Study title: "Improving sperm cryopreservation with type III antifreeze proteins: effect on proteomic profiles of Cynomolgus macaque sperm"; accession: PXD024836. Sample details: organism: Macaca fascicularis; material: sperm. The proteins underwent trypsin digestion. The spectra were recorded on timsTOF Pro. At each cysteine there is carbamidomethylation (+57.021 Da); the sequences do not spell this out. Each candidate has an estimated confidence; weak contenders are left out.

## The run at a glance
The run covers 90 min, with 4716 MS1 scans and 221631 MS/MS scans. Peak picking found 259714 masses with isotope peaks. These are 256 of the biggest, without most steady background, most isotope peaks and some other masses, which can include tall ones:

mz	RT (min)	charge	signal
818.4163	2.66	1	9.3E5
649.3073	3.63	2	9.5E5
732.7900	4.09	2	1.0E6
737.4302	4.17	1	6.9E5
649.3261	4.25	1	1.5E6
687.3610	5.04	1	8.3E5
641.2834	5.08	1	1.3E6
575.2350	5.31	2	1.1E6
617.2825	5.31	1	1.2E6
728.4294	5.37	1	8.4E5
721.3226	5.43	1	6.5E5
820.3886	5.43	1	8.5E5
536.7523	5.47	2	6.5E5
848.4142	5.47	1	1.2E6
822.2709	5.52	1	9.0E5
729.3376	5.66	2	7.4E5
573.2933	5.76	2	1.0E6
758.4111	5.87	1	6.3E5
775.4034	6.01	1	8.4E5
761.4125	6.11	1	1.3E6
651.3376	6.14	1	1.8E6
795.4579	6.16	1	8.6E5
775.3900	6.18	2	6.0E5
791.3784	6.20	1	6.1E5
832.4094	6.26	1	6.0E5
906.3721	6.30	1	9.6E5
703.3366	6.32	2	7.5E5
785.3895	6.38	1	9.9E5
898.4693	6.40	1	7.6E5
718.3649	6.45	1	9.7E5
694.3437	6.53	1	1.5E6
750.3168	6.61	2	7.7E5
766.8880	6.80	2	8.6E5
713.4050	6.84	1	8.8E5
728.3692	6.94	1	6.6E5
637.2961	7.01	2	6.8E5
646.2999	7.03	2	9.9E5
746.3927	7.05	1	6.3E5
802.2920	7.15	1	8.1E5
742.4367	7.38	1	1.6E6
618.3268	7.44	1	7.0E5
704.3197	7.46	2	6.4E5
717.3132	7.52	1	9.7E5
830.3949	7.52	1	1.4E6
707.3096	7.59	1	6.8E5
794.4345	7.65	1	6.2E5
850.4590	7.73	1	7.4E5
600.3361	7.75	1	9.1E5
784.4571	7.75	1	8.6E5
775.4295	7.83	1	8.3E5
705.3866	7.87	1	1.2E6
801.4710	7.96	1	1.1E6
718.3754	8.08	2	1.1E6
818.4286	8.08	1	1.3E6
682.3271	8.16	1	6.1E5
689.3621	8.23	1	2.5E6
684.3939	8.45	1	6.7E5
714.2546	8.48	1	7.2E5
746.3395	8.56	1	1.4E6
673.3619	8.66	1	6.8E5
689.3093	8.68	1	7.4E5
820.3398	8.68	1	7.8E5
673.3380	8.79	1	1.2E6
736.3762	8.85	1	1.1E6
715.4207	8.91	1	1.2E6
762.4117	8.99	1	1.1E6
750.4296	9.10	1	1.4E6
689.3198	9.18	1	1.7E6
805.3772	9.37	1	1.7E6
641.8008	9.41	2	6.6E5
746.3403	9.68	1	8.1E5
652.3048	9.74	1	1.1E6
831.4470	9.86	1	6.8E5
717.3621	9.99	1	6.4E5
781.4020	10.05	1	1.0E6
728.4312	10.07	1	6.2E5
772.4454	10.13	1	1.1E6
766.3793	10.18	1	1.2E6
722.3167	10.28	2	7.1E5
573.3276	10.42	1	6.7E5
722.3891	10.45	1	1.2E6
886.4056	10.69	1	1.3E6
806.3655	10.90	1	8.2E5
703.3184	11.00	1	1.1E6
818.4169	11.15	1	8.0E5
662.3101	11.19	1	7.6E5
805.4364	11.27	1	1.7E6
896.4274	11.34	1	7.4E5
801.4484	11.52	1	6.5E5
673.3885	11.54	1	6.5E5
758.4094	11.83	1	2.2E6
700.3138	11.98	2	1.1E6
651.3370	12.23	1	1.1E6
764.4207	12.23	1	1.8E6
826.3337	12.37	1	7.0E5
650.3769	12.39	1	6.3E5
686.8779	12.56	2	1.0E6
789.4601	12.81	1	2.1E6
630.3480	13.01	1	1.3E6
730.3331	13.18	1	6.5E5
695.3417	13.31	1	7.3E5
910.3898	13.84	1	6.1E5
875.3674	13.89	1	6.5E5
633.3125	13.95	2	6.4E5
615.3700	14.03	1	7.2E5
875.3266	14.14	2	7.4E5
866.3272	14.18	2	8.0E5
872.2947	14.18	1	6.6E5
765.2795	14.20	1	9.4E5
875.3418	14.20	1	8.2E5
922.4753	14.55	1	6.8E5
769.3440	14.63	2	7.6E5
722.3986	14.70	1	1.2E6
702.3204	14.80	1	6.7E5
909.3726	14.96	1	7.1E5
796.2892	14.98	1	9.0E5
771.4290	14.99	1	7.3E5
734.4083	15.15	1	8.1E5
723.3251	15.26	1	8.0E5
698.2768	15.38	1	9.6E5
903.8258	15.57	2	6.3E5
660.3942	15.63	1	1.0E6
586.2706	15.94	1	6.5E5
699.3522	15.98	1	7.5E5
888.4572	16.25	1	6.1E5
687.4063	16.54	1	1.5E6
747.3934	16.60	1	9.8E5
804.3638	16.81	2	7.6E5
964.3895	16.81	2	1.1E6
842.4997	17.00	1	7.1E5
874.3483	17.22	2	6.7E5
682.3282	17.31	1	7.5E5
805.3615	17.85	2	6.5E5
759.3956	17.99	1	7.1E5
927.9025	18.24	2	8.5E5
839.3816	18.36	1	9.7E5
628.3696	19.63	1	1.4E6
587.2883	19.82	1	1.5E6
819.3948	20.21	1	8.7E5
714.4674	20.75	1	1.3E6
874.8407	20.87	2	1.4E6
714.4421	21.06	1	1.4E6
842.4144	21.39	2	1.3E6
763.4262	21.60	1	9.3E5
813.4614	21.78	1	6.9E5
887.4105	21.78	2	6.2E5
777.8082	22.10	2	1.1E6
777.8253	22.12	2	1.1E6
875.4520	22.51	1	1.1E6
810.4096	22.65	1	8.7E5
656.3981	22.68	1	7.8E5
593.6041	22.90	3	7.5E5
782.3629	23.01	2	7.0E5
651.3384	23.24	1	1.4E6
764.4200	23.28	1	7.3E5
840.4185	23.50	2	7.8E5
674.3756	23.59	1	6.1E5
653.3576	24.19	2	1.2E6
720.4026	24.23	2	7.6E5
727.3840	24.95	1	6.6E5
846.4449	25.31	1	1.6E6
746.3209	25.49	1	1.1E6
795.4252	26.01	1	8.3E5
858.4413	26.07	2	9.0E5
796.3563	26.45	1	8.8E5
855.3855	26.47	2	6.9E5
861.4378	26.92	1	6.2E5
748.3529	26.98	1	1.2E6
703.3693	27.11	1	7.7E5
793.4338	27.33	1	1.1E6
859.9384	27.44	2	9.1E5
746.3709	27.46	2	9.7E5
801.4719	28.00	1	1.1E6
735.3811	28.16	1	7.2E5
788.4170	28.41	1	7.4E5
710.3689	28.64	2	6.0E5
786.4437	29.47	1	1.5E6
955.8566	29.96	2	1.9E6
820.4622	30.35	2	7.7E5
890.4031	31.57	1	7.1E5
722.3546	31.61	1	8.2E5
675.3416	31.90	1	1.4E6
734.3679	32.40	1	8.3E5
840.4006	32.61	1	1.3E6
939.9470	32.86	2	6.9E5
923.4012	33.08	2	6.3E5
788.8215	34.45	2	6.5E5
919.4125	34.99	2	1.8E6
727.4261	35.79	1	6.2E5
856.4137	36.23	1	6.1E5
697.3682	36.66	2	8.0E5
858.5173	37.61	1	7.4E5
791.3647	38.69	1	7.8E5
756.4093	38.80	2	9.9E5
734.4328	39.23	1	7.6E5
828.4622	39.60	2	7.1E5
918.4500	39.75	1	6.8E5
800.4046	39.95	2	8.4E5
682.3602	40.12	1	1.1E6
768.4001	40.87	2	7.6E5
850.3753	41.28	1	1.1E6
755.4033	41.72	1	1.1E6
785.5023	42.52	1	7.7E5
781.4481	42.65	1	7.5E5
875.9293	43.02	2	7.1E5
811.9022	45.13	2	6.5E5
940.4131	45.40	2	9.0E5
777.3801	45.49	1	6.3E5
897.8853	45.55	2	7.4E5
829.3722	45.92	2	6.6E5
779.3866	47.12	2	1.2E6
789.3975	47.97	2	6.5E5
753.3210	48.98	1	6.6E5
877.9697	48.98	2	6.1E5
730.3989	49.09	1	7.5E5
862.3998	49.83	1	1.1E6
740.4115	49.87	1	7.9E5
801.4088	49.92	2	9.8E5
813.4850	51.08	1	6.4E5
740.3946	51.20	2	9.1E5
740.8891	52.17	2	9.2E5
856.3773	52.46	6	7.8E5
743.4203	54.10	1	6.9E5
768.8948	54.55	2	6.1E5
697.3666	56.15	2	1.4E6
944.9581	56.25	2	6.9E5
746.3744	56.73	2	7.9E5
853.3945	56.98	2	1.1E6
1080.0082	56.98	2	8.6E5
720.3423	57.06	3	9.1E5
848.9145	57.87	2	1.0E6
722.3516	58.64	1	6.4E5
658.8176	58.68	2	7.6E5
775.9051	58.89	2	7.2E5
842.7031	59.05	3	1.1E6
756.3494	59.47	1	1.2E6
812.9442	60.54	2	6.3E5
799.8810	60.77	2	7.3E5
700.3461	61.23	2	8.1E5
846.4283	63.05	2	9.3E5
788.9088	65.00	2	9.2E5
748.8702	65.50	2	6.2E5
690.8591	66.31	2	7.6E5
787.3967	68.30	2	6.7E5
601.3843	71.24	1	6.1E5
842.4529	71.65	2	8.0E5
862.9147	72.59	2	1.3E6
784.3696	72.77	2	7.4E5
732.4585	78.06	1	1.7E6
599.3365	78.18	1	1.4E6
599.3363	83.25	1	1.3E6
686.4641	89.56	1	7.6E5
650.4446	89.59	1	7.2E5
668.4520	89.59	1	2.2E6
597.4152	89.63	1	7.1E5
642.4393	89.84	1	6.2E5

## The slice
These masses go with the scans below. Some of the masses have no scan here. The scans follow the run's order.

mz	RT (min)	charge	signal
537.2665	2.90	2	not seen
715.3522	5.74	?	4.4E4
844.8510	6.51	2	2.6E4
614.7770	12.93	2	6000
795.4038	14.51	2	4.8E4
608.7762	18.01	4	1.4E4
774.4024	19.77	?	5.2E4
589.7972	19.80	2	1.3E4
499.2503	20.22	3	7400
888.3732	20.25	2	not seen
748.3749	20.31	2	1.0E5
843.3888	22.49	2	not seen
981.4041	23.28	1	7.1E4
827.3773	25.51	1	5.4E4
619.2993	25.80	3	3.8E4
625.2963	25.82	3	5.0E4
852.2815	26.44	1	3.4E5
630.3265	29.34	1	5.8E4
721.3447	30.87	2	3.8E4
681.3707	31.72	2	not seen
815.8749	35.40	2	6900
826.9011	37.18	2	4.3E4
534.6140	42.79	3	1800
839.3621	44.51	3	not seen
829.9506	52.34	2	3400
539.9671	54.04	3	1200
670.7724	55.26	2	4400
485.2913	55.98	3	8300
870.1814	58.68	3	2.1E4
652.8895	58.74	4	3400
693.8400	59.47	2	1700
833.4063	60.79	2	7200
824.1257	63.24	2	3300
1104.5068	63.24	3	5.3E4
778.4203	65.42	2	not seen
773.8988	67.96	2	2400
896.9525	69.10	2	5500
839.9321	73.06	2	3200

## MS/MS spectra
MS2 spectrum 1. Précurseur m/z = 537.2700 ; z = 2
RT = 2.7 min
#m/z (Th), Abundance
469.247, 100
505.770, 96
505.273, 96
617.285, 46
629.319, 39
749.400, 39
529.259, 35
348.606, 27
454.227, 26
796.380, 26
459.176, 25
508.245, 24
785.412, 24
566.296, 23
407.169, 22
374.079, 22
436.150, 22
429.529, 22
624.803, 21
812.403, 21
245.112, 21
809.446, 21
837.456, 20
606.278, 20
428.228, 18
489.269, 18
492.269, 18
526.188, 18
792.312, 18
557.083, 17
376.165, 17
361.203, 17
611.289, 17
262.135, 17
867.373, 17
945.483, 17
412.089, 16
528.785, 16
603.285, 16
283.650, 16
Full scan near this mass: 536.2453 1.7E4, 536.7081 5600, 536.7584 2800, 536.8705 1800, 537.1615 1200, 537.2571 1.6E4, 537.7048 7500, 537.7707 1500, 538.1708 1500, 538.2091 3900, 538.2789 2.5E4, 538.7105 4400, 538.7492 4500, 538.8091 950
Candidates, best first: {"RPSQPM[Oxidation]VDK": "likely"}
Peak labels:
469.247 b4
508.245 y4
566.296 b5
812.403 b7
245.112 y2-NH3
361.203 y3
262.135 y2
283.650 b5^2

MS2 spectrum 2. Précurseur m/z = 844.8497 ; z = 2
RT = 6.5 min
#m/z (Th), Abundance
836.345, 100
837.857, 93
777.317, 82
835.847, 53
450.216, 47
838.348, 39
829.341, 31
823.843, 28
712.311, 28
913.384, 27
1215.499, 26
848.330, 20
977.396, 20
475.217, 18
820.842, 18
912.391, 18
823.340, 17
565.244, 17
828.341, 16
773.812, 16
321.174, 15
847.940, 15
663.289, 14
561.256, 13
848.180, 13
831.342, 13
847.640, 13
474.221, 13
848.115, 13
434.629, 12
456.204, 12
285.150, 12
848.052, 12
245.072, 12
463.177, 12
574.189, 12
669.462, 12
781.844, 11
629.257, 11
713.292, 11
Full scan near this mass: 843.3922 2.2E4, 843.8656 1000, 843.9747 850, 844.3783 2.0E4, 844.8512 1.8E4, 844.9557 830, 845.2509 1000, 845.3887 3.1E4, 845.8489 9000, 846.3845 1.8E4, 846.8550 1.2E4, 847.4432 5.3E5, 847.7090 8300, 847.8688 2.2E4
Candidates, best first: {"KDTESTDAEFDESSK": "near certain"}
Peak labels:
836.345 p-NH3^2
777.317 b7
835.847 p-H2O^2
450.216 y4
712.311 y6
1215.499 y11
977.396 b9
912.391 y8
823.340 y7-H2O
565.244 y5
321.174 y3
561.256 b5
831.342 b8-NH3
474.221 b4
456.204 b4-H2O
463.177 internal DAEF

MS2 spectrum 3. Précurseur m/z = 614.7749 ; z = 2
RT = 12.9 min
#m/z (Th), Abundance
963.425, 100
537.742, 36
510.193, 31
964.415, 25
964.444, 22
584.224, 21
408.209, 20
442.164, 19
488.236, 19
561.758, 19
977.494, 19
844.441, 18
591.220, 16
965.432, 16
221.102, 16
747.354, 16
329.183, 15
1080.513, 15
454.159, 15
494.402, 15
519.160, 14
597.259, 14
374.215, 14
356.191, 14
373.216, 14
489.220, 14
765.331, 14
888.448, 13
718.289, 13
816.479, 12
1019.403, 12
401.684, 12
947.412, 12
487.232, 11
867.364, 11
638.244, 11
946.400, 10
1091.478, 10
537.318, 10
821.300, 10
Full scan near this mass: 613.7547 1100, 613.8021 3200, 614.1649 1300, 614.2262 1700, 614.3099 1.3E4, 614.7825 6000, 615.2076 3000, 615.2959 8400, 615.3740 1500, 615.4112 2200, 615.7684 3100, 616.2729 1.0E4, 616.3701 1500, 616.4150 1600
Candidates, best first: {"HQPACFDTPR": "likely"}
Peak labels:
963.425 y8
537.742 y9-NH3^2
591.220 internal PACFD
356.191 y3-NH3
373.216 y3
947.412 y8-NH3 M+1
946.400 y8-NH3
1091.478 y9

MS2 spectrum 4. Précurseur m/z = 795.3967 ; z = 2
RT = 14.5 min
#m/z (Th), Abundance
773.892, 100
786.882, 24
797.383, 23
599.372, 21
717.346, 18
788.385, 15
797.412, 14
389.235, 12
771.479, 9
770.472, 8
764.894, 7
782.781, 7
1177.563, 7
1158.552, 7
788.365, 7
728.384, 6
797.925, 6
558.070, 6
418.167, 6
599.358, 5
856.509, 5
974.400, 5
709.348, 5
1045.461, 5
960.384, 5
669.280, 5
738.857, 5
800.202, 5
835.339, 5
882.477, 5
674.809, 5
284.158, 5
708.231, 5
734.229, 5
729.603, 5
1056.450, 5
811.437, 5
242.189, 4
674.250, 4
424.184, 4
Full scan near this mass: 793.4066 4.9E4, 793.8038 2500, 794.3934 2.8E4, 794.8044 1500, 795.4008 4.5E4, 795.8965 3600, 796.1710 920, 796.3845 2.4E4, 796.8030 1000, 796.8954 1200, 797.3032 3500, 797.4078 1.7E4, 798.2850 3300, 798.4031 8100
Candidates, best first: {"LKECCEK[Carbamyl]PLLEK": "toss-up"}
Peak labels:
786.882 p-NH3^2
599.372 y5
389.235 y3
770.472 y6
974.400 b7-NH3
738.857 y11^2
674.809 y10^2

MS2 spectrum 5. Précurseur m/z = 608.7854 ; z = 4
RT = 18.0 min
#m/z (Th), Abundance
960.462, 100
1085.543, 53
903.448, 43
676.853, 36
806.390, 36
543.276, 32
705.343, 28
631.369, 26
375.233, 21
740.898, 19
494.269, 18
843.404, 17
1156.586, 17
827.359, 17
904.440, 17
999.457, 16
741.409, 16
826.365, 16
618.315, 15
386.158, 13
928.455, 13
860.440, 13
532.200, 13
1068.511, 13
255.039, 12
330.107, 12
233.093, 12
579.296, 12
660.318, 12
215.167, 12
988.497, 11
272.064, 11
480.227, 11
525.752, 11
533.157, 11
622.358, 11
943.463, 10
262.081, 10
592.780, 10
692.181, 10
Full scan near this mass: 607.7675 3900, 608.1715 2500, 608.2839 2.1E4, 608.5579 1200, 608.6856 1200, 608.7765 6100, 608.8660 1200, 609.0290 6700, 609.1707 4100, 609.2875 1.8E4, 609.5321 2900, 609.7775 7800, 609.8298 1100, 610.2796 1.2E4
Candidates, best first: {"ECMECLEKPVAPQNDKNEIK": "very likely"}
Peak labels:
1085.543 y9
676.853 y12^2
543.276 y9^2
631.369 y5
740.898 y13^2
494.269 y13^3
843.404 y7-NH3
1156.586 y10
860.440 y7
532.200 b8-NH3^2
1068.511 y9-NH3
988.497 y8
272.064 b2-H2O
262.081 a2
692.181 b5-H2O

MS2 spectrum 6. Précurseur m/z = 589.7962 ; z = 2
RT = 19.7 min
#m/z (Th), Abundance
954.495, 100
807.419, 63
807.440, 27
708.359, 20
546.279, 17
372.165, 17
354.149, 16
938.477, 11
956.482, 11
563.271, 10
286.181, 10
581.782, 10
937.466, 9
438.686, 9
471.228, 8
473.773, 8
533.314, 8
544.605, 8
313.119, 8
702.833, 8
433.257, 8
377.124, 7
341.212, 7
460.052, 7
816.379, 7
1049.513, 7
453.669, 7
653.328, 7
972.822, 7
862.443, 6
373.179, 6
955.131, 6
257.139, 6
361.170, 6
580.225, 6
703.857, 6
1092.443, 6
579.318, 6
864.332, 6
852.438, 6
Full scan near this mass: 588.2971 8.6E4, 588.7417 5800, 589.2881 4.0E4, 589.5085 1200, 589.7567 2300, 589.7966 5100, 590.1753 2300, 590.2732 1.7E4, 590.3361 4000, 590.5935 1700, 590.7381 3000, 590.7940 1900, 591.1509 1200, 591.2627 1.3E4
Candidates, best first: {"SHFVEEFKR": "near certain"}
Peak labels:
954.495 y7
807.419 y6
708.359 y5
546.279 y8^2
372.165 b3
354.149 b3-H2O
938.477 y7-NH3 M+1
286.181 y2-NH3
937.466 y7-NH3
471.228 b4
579.318 y4

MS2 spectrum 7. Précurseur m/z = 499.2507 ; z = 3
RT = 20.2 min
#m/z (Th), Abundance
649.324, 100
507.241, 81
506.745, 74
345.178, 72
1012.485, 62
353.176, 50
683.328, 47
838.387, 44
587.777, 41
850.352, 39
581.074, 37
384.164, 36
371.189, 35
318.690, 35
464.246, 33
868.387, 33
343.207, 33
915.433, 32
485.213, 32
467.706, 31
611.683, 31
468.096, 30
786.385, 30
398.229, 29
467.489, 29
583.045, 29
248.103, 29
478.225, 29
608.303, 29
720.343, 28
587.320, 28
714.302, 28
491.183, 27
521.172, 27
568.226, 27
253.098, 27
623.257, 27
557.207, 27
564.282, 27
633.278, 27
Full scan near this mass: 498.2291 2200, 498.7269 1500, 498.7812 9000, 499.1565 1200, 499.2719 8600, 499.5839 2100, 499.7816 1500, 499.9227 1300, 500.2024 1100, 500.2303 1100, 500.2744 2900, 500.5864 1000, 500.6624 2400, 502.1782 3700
Candidates, best first: {"LQELPEHWTNTK": "very likely"}
Peak labels:
649.324 y5
506.745 y8^2
345.178 y3-NH3
1012.485 y8
353.176 b3-H2O
683.328 y11-NH3^2
371.189 b3
915.433 y7
786.385 y6

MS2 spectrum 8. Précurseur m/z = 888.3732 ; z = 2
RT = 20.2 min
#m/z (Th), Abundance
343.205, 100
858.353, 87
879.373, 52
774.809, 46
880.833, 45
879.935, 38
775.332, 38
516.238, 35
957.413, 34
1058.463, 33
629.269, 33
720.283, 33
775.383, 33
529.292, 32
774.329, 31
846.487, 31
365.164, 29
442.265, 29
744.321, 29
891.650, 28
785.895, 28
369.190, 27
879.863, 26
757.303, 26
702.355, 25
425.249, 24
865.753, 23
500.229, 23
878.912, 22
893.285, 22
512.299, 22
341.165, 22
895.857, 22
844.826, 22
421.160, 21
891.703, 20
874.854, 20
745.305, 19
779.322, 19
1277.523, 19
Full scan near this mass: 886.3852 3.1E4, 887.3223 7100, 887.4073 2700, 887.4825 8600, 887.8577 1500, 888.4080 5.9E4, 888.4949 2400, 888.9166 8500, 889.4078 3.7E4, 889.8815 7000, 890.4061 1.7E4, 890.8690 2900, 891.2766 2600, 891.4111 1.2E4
Candidates, best first: {"VEWTSDTVDNEHMGR": "very likely"}
Peak labels:
858.353 y7
879.373 p-H2O^2
516.238 b4
957.413 y8
1058.463 y9
629.269 y5
774.329 y13^2
879.863 p-NH3^2
500.229 y4
421.160 y7-NH3^2

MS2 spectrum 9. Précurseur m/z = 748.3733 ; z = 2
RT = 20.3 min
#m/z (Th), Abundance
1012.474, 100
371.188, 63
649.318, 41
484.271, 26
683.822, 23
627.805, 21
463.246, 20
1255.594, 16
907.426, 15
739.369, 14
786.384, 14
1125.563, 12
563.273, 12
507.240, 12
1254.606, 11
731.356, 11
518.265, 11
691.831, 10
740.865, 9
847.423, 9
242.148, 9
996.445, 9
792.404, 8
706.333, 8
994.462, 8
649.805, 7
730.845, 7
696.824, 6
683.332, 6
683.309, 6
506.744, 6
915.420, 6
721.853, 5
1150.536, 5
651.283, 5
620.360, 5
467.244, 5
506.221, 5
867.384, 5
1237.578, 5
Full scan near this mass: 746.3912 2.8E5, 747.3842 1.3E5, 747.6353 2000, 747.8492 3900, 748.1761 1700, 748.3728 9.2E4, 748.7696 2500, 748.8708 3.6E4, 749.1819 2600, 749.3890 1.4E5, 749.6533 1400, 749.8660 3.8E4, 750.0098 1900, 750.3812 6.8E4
The same neutral mass as scan 7, at another charge and at about the same time. The peaks in common include scan 7's b3, y5, y6, y7, y8 and y8^2.
Candidates, best first: {"LQELPEHWTNTK": "near certain"}
Peak labels:
1012.474 y8
371.188 b3
649.318 y5
484.271 b4
627.805 y10^2
463.246 y4
739.369 p-H2O^2
786.384 y6
1125.563 y9
1254.606 y10
691.831 y11^2
847.423 b7
242.148 b2
994.462 y8-H2O
683.309 y11-NH3^2
506.744 y8^2
915.420 y7
651.283 internal PEHWT
467.244 b4-NH3
1237.578 y10-NH3

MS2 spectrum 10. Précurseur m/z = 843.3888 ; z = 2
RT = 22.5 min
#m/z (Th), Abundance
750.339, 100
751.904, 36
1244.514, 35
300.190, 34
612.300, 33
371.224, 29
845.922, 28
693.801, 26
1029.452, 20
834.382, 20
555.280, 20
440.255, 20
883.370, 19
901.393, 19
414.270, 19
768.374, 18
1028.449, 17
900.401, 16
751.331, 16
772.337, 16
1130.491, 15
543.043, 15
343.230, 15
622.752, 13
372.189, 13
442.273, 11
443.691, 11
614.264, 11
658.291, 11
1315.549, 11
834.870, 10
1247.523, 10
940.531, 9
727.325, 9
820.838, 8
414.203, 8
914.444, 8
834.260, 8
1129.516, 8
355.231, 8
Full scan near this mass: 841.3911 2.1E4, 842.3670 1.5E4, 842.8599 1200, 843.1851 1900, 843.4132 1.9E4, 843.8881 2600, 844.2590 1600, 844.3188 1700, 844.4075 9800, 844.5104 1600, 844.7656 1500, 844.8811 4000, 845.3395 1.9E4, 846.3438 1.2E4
Candidates, best first: {"SVLAADTQQCGDGVHK": "near certain"}
Peak labels:
750.339 y14^2
1244.514 y11
300.190 b3
612.300 y6
371.224 b4
693.801 y13^2
1029.452 y9 M+1
834.382 p-H2O^2
555.280 y5
440.255 y4
883.370 y8-NH3
768.374 b8-H2O
1028.449 y9
900.401 y8
772.337 y7
343.230 a4
622.752 y11^2
442.273 b5
614.264 y11-NH3^2
658.291 y12^2
1315.549 y12
834.870 p-NH3^2
914.444 b9
1129.516 y10
355.231 internal VLAA

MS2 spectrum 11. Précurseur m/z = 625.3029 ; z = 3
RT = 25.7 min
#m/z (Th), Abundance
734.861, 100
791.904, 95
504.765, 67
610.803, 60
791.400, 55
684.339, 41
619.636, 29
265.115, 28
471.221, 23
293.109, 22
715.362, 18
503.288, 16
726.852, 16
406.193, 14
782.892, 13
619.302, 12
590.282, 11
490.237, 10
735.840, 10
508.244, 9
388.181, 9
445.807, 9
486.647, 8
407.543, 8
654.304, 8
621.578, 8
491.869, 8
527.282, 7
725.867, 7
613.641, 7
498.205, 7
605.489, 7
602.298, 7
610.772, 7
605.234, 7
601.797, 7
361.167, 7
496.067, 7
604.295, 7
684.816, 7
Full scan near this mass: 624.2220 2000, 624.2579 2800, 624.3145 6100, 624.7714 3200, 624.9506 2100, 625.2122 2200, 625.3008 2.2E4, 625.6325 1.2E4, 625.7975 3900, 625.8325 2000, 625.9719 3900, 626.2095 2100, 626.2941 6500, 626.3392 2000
Candidates, best first: {"EYITFPDHRPDQISR": "near certain"}
Peak labels:
734.861 y12^2
791.904 y13^2 M+1
504.765 y8^2
610.803 y10^2
791.400 y13^2
684.339 y11^2
265.115 a2
293.109 b2
715.362 y6
503.288 y4
406.193 b3
782.892 y13-NH3^2
619.302 p-H2O^3
388.181 b3-H2O
654.304 b5
602.298 y10-H2O^2 M+1
601.797 y10-H2O^2

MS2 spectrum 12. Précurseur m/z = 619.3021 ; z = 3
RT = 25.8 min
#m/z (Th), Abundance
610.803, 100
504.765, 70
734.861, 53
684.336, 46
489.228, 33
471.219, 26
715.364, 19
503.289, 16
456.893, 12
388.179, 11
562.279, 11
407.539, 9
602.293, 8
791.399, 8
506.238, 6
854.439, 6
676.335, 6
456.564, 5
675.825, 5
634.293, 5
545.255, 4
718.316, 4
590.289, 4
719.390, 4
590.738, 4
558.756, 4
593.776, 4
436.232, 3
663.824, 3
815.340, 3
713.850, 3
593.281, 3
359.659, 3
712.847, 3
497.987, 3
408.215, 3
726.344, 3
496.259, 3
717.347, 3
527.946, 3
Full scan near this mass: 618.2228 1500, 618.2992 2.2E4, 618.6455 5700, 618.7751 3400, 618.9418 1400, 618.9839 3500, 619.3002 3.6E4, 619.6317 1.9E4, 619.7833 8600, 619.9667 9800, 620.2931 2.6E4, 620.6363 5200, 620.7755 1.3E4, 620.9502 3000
Relative to scan 11, this peptide measures about 18.00 Da lighter. The peaks in common include that scan's y4, y6, y8^2, y10^2, y11^2, y12^2 and y13^2.
Candidates, best first: {"[Glu->pyro-Glu]-EYITFPDHRPDQISR": "likely"}
Peak labels:
610.803 y10^2
504.765 y8^2
734.861 y12^2
684.336 y11^2
489.228 b4
471.219 b4-H2O
715.364 y6
503.289 y4
388.179 b3
562.279 y9^2
602.293 y10-NH3^2
791.399 y13^2
506.238 internal PDHR
854.439 y7-NH3
675.825 y11-NH3^2
718.316 internal PDHRPD
436.232 y7^2
726.344 y12-NH3^2

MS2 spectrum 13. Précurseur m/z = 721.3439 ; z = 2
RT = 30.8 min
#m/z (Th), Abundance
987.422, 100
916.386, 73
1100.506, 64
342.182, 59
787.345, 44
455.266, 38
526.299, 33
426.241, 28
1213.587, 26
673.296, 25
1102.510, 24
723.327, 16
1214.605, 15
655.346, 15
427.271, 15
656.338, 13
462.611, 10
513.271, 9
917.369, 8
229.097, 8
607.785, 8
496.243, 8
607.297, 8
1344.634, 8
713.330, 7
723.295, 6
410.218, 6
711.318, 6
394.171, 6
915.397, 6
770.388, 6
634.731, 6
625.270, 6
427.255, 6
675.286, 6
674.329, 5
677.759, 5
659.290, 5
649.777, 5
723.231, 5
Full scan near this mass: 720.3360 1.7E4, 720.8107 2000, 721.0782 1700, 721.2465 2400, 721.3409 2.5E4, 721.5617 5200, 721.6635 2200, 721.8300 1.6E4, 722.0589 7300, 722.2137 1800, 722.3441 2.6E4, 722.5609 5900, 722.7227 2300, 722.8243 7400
Candidates, best first: {"PMLLAENCSPGPR": "near certain"}
Peak labels:
987.422 y9
916.386 y8
1100.506 y10
342.182 b3
787.345 y7
455.266 b4
526.299 b5
426.241 y4
1213.587 y11
673.296 y6
655.346 b6
427.271 a4
513.271 y5
229.097 b2
496.243 y5-NH3
607.297 y11^2
1344.634 y12
394.171 y7^2

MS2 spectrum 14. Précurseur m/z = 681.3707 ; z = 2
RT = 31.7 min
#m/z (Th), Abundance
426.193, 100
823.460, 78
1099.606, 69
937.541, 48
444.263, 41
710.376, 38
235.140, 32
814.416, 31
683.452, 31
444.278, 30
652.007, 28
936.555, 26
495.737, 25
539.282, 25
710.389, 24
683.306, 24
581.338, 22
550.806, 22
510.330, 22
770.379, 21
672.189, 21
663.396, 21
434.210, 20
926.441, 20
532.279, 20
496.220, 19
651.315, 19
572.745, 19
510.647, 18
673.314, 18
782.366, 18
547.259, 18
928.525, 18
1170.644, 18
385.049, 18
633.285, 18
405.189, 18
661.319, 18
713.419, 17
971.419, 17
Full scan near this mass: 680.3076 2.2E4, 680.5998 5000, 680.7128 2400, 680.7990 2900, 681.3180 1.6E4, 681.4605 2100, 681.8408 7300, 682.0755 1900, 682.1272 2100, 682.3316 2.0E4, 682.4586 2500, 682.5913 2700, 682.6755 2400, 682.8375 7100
Candidates, best first: {"YVYLIEHPSLK": "near certain"}
Peak labels:
823.460 y7
1099.606 y9
710.376 y6
235.140 a2
444.278 y4
539.282 b4
581.338 y5

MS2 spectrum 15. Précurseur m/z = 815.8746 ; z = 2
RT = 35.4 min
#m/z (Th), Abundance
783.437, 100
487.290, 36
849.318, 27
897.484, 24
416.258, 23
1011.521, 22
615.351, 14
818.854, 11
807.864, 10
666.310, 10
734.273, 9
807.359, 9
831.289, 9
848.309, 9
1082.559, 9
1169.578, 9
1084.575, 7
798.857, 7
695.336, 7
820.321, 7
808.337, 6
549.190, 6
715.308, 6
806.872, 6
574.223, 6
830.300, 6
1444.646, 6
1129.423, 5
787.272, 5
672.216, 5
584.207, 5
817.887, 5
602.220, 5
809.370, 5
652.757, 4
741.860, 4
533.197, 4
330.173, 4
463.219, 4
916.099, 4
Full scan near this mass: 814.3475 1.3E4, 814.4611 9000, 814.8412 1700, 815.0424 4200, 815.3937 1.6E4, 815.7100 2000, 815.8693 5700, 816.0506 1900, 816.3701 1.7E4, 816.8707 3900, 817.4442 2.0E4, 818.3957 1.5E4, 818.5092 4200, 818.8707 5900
Candidates, best first: {"SVDCSANNPAQAQLR": "near certain"}
Peak labels:
783.437 y7
487.290 y4
897.484 y8
416.258 y3
1011.521 y9
615.351 y5
807.864 p-NH3^2 M+1
734.273 b7
807.359 p-NH3^2
831.289 b8-NH3
848.309 b8
1082.559 y10
1169.578 y11
820.321 a8
549.190 b5
806.872 p-H2O^2
830.300 b8-H2O
1444.646 y13
602.220 b6-H2O

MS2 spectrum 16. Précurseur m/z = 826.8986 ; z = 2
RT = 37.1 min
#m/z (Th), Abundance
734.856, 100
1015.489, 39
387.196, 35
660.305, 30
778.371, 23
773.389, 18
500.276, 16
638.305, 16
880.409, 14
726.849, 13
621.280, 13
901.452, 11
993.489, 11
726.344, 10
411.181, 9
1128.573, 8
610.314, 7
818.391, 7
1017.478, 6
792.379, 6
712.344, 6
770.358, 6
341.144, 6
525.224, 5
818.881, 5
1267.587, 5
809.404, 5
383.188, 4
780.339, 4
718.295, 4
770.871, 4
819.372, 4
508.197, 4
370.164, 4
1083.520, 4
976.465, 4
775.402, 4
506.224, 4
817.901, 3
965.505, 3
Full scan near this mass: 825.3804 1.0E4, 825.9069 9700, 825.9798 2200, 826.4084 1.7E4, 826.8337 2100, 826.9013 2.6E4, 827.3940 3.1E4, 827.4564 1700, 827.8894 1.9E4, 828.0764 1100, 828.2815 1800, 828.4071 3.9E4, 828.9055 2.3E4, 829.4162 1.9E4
Candidates, best first: {"PSPENLNQICLPDR": "near certain"}
Peak labels:
734.856 y12^2
1015.489 y8
387.196 y3
660.305 y5
778.371 y13^2
773.389 y6
500.276 y4
638.305 b6
880.409 b8
726.849 y12-NH3^2 M+1
621.280 b6-NH3
901.452 y7
993.489 b9
726.344 y12-NH3^2
411.181 b4
1128.573 y9
610.314 a6
818.391 p-NH3^2
341.144 internal PEN
525.224 b5
383.188 a4
508.197 b5-NH3
370.164 y3-NH3
976.465 b9-NH3
817.901 p-H2O^2

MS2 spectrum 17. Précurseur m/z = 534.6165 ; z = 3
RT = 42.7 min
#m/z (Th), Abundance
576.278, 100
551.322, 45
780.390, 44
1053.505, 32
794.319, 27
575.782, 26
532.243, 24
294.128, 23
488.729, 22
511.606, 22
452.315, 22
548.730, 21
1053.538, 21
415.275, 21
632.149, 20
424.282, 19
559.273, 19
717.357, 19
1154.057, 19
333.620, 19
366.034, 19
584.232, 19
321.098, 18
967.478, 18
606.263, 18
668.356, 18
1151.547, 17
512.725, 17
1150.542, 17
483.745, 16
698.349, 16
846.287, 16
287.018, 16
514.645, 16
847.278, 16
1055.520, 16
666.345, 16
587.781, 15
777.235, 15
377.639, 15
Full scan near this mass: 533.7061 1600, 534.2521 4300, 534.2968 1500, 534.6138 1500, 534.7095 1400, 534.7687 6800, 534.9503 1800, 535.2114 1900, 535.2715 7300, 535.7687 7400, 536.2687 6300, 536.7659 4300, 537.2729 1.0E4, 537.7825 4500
Candidates, best first: {"APLGIPSWNDHGPLK": "very likely"}
Peak labels:
551.322 y5
780.390 y7
1053.505 y9
575.782 y10^2
717.357 y13^2
1151.547 y10 M+1
1150.542 y10
483.745 y8^2
666.345 y6

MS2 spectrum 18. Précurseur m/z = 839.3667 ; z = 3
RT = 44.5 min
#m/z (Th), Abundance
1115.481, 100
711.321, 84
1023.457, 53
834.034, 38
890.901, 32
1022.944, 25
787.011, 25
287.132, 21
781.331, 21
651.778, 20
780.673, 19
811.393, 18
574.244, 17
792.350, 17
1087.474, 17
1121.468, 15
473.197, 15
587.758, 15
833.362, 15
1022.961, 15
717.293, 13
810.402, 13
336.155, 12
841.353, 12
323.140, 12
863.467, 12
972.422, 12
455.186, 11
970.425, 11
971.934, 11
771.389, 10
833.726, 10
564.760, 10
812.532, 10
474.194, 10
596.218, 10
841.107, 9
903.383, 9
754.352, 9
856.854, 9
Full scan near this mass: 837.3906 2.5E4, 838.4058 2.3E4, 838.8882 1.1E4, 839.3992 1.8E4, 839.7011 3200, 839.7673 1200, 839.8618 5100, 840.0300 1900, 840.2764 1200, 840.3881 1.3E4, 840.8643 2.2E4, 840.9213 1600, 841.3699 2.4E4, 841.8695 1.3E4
Candidates, best first: {"TGQGETYAVHEEMLCVGDFSTGK": "very likely"}
Peak labels:
1115.481 y20^2
711.321 y7
287.132 b3
651.778 b12^2
574.244 b6
473.197 b5
833.362 p-H2O^3
717.293 b13^2
810.402 y8
336.155 internal TYA
455.186 b5-H2O
970.425 y9
971.934 y17^2
903.383 b16^2

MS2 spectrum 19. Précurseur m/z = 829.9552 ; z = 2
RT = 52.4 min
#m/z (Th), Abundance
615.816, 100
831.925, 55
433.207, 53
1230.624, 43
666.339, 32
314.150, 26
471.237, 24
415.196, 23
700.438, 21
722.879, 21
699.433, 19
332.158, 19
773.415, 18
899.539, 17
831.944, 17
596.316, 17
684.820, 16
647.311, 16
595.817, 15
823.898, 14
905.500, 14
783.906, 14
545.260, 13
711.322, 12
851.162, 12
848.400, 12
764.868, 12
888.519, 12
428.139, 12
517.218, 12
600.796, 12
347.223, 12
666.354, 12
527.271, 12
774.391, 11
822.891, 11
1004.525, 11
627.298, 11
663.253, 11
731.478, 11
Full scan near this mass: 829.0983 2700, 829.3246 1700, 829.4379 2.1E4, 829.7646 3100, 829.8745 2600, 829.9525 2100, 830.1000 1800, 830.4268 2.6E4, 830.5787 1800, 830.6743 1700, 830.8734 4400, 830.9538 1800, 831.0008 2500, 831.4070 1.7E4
Candidates, best first: {"LGTLCSQSLPLAASLK": "toss-up"}
Peak labels:
699.433 y7
773.415 y15^2
899.539 y9
347.223 y3
527.271 b5-H2O

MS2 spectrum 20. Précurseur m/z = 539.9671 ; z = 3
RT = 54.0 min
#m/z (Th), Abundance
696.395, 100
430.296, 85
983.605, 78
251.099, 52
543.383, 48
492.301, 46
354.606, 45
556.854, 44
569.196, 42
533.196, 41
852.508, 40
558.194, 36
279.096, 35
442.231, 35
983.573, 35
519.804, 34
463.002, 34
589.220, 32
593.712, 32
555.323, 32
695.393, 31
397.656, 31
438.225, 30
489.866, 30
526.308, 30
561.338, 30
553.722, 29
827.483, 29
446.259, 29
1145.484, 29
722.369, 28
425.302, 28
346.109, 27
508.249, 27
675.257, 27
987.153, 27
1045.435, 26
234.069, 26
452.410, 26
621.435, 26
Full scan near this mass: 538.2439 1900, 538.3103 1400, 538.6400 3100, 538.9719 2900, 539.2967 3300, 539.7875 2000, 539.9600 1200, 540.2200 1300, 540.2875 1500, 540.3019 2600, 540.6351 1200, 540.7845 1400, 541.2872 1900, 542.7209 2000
Candidates, best first: {"IDYDKPETLILGLK": "very likely"}
Peak labels:
430.296 y4
983.605 y9
543.383 y5
492.301 y9^2
695.393 y12^2

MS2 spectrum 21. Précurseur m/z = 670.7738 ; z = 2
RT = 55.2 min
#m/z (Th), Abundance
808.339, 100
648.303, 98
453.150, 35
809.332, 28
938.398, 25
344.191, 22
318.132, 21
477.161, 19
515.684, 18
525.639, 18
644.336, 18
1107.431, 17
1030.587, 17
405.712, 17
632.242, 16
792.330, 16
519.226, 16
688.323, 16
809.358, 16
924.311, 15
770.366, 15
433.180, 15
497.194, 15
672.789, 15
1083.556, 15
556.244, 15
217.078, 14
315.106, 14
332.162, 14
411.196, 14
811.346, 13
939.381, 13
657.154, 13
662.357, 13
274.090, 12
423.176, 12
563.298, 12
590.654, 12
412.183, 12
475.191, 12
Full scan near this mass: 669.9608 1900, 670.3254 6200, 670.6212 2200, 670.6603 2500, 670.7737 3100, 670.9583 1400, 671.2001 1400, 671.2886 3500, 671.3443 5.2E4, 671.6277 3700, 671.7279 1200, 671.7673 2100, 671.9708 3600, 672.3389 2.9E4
Candidates, best first: {"TDSTQCPGTSMR": "likely"}
Peak labels:
808.339 y7
648.303 y6
519.226 y9^2
217.078 b2

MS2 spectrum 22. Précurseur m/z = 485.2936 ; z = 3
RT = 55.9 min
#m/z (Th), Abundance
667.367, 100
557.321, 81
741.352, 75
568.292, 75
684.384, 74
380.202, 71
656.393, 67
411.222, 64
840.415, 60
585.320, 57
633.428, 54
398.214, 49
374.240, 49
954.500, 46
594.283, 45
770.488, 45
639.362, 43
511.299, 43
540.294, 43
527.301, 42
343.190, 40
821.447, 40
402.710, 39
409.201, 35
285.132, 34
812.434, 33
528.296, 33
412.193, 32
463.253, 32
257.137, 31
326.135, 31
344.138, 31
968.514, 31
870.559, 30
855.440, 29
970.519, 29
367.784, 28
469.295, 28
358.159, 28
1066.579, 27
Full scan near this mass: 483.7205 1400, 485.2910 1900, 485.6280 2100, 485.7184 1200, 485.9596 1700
Candidates, best first: {"KVDELVHFLLLK": "very likely"}
Peak labels:
667.367 b6-NH3
557.321 a5
568.292 b5-NH3
684.384 b6
656.393 a6
411.222 b7^2
585.320 b5
633.428 y5
398.214 internal HFL
374.240 internal FLL
770.488 y6
511.299 internal HFLL
343.190 b3
821.447 b7
402.710 b7-NH3^2
968.514 b8
358.159 internal DEL

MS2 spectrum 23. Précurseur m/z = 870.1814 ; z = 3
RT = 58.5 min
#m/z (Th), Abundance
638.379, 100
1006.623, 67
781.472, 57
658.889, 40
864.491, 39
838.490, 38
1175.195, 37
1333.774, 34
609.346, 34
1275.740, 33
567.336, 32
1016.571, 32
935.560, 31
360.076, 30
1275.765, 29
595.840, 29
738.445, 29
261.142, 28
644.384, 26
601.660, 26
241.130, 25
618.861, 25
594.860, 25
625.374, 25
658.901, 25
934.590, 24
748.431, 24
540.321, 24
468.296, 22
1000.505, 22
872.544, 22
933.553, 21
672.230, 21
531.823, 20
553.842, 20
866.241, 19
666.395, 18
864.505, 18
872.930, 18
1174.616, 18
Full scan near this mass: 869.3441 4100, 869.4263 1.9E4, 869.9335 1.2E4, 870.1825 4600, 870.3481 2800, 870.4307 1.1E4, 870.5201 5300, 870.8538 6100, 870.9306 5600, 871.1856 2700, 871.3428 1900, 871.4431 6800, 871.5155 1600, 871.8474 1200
Candidates, best first: {"GVAGALRPLVQATVPATPKPPVLDLK": "very likely"}
Peak labels:
638.379 y12^2
1006.623 y9
781.472 y7
658.889 b14-NH3^2
1175.195 b24^2
1333.774 b14
609.346 b13-NH3^2
567.336 b12^2
935.560 y18-NH3^2
1275.765 y12
738.445 y14^2
625.374 b7
934.590 b10
531.823 b11^2
864.505 p-NH3^3

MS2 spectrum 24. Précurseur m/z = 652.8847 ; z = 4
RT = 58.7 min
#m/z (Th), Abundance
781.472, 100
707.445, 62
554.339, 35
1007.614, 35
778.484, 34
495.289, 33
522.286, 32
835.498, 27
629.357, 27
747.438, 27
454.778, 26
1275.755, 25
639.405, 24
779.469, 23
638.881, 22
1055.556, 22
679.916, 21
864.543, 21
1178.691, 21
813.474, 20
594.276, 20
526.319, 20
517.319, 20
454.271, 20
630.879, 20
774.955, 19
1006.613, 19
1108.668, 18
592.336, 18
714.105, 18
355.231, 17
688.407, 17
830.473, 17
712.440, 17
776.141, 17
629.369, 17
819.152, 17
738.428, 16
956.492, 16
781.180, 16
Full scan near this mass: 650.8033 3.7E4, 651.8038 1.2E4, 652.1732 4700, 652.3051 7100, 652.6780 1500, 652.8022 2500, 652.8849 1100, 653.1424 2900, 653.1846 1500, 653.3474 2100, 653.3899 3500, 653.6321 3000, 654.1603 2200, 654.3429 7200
Same neutral mass as scan 23, in a different charge state and at about the same time. Shared peaks include that scan's y7, y9, y12 and y14^2.
Candidates, best first: {"GVAGALRPLVQATVPATPKPPVLDLK": "toss-up"}
Peak labels:
781.472 y7
554.339 y10^2
495.289 internal PATPK
522.286 internal PPVLD
835.498 b9
1275.755 y12
1178.691 y11
1006.613 y9
1108.668 b23-H2O^2
592.336 internal PATPKP
714.105 y20^3
629.369 y12-H2O^2
738.428 y14^2

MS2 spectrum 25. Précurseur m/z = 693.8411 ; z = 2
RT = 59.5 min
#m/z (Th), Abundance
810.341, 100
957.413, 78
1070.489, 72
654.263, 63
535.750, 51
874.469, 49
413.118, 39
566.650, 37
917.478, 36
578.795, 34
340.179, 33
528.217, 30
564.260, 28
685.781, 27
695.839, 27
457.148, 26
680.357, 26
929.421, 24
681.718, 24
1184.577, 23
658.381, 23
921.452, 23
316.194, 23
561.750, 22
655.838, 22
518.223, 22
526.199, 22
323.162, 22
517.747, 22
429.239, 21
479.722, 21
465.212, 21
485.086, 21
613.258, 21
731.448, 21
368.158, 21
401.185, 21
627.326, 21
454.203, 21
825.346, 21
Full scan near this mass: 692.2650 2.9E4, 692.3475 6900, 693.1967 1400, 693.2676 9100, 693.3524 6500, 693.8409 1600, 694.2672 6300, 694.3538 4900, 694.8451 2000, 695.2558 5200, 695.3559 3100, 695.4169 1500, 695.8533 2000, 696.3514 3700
Candidates, best first: {"DCHLQGVFLLAN": "near certain"}
Peak labels:
810.341 b7
957.413 b8
1070.489 b9
654.263 b5
535.750 b9^2
413.118 b3
929.421 a8
526.199 b4

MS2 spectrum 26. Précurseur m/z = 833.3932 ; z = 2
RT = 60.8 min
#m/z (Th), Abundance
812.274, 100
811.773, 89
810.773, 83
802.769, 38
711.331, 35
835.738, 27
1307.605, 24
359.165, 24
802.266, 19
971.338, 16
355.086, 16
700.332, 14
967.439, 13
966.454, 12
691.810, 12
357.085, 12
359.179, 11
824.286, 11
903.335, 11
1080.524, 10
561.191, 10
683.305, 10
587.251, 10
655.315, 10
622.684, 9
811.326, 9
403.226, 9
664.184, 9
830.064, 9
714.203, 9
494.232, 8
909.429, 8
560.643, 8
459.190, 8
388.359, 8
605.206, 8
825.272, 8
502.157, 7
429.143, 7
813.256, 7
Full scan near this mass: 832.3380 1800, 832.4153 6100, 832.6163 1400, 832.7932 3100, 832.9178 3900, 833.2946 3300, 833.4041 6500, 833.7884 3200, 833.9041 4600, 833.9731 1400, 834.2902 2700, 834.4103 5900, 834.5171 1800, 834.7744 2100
Candidates, best first: {"PFNPMLGETFELDR": "very likely"}
Peak labels:
711.331 y12^2
1307.605 y11
359.165 b3
700.332 b6
966.454 y8
683.305 b6-NH3
587.251 b5
403.226 y3
909.429 y7

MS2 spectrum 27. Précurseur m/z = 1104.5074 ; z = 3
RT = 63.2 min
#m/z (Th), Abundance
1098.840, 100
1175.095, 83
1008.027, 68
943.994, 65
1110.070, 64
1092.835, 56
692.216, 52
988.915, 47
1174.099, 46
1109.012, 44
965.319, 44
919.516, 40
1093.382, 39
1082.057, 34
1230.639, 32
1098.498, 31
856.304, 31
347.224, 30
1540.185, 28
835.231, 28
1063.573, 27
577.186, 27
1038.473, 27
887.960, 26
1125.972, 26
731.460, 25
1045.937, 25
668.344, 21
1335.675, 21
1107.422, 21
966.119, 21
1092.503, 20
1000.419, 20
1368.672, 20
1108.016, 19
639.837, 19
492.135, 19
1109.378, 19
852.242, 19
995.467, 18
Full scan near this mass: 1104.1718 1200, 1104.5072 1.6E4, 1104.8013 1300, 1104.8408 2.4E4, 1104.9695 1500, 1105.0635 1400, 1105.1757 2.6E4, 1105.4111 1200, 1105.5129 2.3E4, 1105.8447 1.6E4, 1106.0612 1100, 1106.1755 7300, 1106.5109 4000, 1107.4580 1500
Candidates, best first: {"EAESCDCLQGFQLTHSLGGGTGSGMGTLLISK": "toss-up", "EAESCDCLQGFQLTHSLGGGTGSGMGTLLLSK": "long shot"}
Leucine and isoleucine cannot be told apart here.
Peak labels under the best match:
1098.840 p-NH3^3
1008.027 y21^2
943.994 y20^2
1110.070 y23^2
692.216 b6
988.915 b17^2
1174.099 y24^2
965.319 b8
919.516 y9
1093.382 b9
1230.639 y25^2
1098.498 p-H2O^3
347.224 y3
1063.573 y11
577.186 b5
731.460 y7
1045.937 b19^2
668.344 y15^2
1335.675 y15
639.837 y14^2
492.135 internal ESCD
852.242 b7

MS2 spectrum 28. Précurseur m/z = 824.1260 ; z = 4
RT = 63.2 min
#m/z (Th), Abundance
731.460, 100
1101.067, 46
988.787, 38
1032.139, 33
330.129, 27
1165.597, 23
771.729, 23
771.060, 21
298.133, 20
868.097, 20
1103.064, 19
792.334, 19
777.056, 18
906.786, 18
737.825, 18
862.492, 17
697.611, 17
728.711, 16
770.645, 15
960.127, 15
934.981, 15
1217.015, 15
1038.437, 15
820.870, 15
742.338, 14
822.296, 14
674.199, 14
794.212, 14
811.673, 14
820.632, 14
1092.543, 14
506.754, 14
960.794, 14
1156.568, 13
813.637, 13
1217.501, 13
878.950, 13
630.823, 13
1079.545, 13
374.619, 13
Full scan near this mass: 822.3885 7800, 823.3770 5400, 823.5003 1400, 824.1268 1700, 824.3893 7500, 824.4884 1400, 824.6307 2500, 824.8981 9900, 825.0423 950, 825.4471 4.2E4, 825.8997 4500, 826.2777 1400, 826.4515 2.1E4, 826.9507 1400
Candidates, best first: {"EAESCDCLQGFQLTHSLGGGT[Dehydrated]GSGMGTLLISK": "long shot", "EAESCDCLQGFQLTHSLGGGT[Dehydrated]GSGMGTLLLSK": "long shot", "EAESCDCLQGFQLTHSLGGGTGS[Dehydrated]GMGTLLISK": "long shot"}
Peak labels under the best match:
731.460 y7
988.787 y29^3
868.097 y26^3
777.056 y24^3
862.492 y8
934.981 y20^2
674.199 b6-H2O
1092.543 y23-NH3^2
1156.568 y24-NH3^2
630.823 y14^2

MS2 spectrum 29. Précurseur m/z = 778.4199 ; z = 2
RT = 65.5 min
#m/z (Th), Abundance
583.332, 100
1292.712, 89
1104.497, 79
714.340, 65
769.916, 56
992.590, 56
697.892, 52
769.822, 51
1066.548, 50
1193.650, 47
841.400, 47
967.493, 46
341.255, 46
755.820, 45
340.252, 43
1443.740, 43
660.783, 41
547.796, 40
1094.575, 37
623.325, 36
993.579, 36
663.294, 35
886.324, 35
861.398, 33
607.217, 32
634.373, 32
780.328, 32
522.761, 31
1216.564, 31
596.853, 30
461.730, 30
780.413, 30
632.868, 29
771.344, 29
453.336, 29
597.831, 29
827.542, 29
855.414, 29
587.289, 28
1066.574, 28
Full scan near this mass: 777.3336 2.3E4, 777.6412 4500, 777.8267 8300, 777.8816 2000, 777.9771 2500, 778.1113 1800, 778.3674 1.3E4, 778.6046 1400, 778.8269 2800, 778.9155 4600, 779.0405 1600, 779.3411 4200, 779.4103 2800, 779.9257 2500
Candidates, best first: {"LLLLNQFHDVVTGS": "very likely"}
Peak labels:
1292.712 b11
714.340 y7
1193.650 b10
340.252 b3
547.796 b9^2
1094.575 b9
861.398 y8
453.336 b4

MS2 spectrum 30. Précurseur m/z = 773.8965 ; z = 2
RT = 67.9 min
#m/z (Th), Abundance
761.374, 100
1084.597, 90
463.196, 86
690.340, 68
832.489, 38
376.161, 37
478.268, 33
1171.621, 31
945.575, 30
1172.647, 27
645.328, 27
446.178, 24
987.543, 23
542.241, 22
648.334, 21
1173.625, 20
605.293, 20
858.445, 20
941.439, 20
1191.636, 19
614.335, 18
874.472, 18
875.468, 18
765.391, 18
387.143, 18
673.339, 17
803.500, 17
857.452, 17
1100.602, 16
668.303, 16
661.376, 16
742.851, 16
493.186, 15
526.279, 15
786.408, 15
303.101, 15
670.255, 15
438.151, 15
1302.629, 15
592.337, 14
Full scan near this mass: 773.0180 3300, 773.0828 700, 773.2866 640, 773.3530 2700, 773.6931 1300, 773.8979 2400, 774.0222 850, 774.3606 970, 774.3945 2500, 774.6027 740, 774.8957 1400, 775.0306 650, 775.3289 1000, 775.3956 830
Candidates, best first: {"PFMSPLLAPDSMLK": "near certain"}
Peak labels:
761.374 y7
1084.597 y10
463.196 b4
690.340 y6
376.161 b3
478.268 y4
1171.621 y11
987.543 y9
542.241 b5-H2O
874.472 y8
875.468 y8 M+1
765.391 p-NH3^2
673.339 b6
857.452 b8
786.408 b7

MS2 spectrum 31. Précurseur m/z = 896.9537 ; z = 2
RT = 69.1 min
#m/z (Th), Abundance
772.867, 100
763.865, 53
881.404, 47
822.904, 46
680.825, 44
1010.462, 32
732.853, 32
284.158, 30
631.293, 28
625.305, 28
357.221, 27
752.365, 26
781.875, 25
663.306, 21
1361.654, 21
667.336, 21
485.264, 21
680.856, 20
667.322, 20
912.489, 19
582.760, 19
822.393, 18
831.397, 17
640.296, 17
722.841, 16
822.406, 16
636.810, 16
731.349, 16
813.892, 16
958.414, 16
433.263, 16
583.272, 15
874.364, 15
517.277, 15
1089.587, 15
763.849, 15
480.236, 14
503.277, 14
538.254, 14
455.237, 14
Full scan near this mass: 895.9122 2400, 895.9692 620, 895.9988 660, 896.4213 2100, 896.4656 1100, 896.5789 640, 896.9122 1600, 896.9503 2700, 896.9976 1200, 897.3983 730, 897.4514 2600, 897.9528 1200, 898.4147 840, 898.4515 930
Candidates, best first: {"CDLHLLEEGPPVTTVL": "near certain"}
Peak labels:
772.867 b14-H2O^2
881.404 b7
680.825 b12^2
1010.462 b8
631.293 b11^2
752.365 b6
781.875 b14^2
912.489 y9
582.760 b10^2
831.397 b15^2
822.406 b15-H2O^2
731.349 b13^2
433.263 y4

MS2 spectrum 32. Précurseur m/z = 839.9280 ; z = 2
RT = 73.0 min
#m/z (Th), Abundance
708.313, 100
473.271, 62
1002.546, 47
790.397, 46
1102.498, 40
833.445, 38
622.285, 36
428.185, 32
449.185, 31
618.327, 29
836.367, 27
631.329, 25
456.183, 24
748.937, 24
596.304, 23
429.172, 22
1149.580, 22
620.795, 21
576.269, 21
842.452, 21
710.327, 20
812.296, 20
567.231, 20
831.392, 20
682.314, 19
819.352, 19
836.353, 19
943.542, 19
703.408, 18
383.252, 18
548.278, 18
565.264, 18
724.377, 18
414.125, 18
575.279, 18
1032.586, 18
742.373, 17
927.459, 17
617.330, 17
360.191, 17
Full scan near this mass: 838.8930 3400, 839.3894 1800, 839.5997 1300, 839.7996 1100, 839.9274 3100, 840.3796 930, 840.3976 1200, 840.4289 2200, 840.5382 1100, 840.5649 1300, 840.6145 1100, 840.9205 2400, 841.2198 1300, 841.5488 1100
Candidates, best first: {"VPYLGSLLQPFSDDK": "near certain"}
Peak labels:
708.313 y6
473.271 b4
790.397 y14^2
836.367 y7
1149.580 y10
819.352 y7-NH3
575.279 y10^2
617.330 b6
360.191 b3

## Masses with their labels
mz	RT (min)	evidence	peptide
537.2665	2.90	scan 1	RPSQPM[Oxidation]VDK (uncertain)
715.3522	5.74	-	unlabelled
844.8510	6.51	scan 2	KDTESTDAEFDESSK
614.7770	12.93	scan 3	HQPACFDTPR (uncertain)
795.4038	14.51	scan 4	LKECCEK[Carbamyl]PLLEK (only a guess)
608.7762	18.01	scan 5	ECMECLEKPVAPQNDKNEIK
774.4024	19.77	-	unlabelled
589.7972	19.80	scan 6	SHFVEEFKR
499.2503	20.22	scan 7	LQELPEHWTNTK
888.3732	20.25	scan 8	VEWTSDTVDNEHMGR
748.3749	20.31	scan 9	LQELPEHWTNTK
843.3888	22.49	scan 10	SVLAADTQQCGDGVHK
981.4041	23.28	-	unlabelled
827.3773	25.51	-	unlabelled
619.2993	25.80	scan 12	[Glu->pyro-Glu]-EYITFPDHRPDQISR (uncertain)
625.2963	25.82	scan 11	EYITFPDHRPDQISR
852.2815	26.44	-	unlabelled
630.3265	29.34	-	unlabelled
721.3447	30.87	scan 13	PMLLAENCSPGPR
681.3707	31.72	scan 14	YVYLIEHPSLK
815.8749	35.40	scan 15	SVDCSANNPAQAQLR
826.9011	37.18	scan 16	PSPENLNQICLPDR
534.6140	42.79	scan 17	APLGIPSWNDHGPLK
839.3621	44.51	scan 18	TGQGETYAVHEEMLCVGDFSTGK
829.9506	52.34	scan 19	LGTLCSQSLPLAASLK (only a guess)
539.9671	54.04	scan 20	IDYDKPETLILGLK
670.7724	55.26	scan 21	TDSTQCPGTSMR (uncertain)
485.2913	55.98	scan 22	KVDELVHFLLLK
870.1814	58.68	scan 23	GVAGALRPLVQATVPATPKPPVLDLK
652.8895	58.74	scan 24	GVAGALRPLVQATVPATPKPPVLDLK (uncertain)
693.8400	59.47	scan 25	DCHLQGVFLLAN
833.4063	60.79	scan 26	PFNPMLGETFELDR
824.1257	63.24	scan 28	EAESCDCLQGFQLTHSLGGGT[Dehydrated]GSGMGTLLISK (only a guess)
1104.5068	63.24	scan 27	EAESCDCLQGFQLTHSLGGGTGSGMGTLLISK (I or L uncertain)
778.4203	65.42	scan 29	LLLLNQFHDVVTGS
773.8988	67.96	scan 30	PFMSPLLAPDSMLK
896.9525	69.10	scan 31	CDLHLLEEGPPVTTVL
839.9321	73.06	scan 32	VPYLGSLLQPFSDDK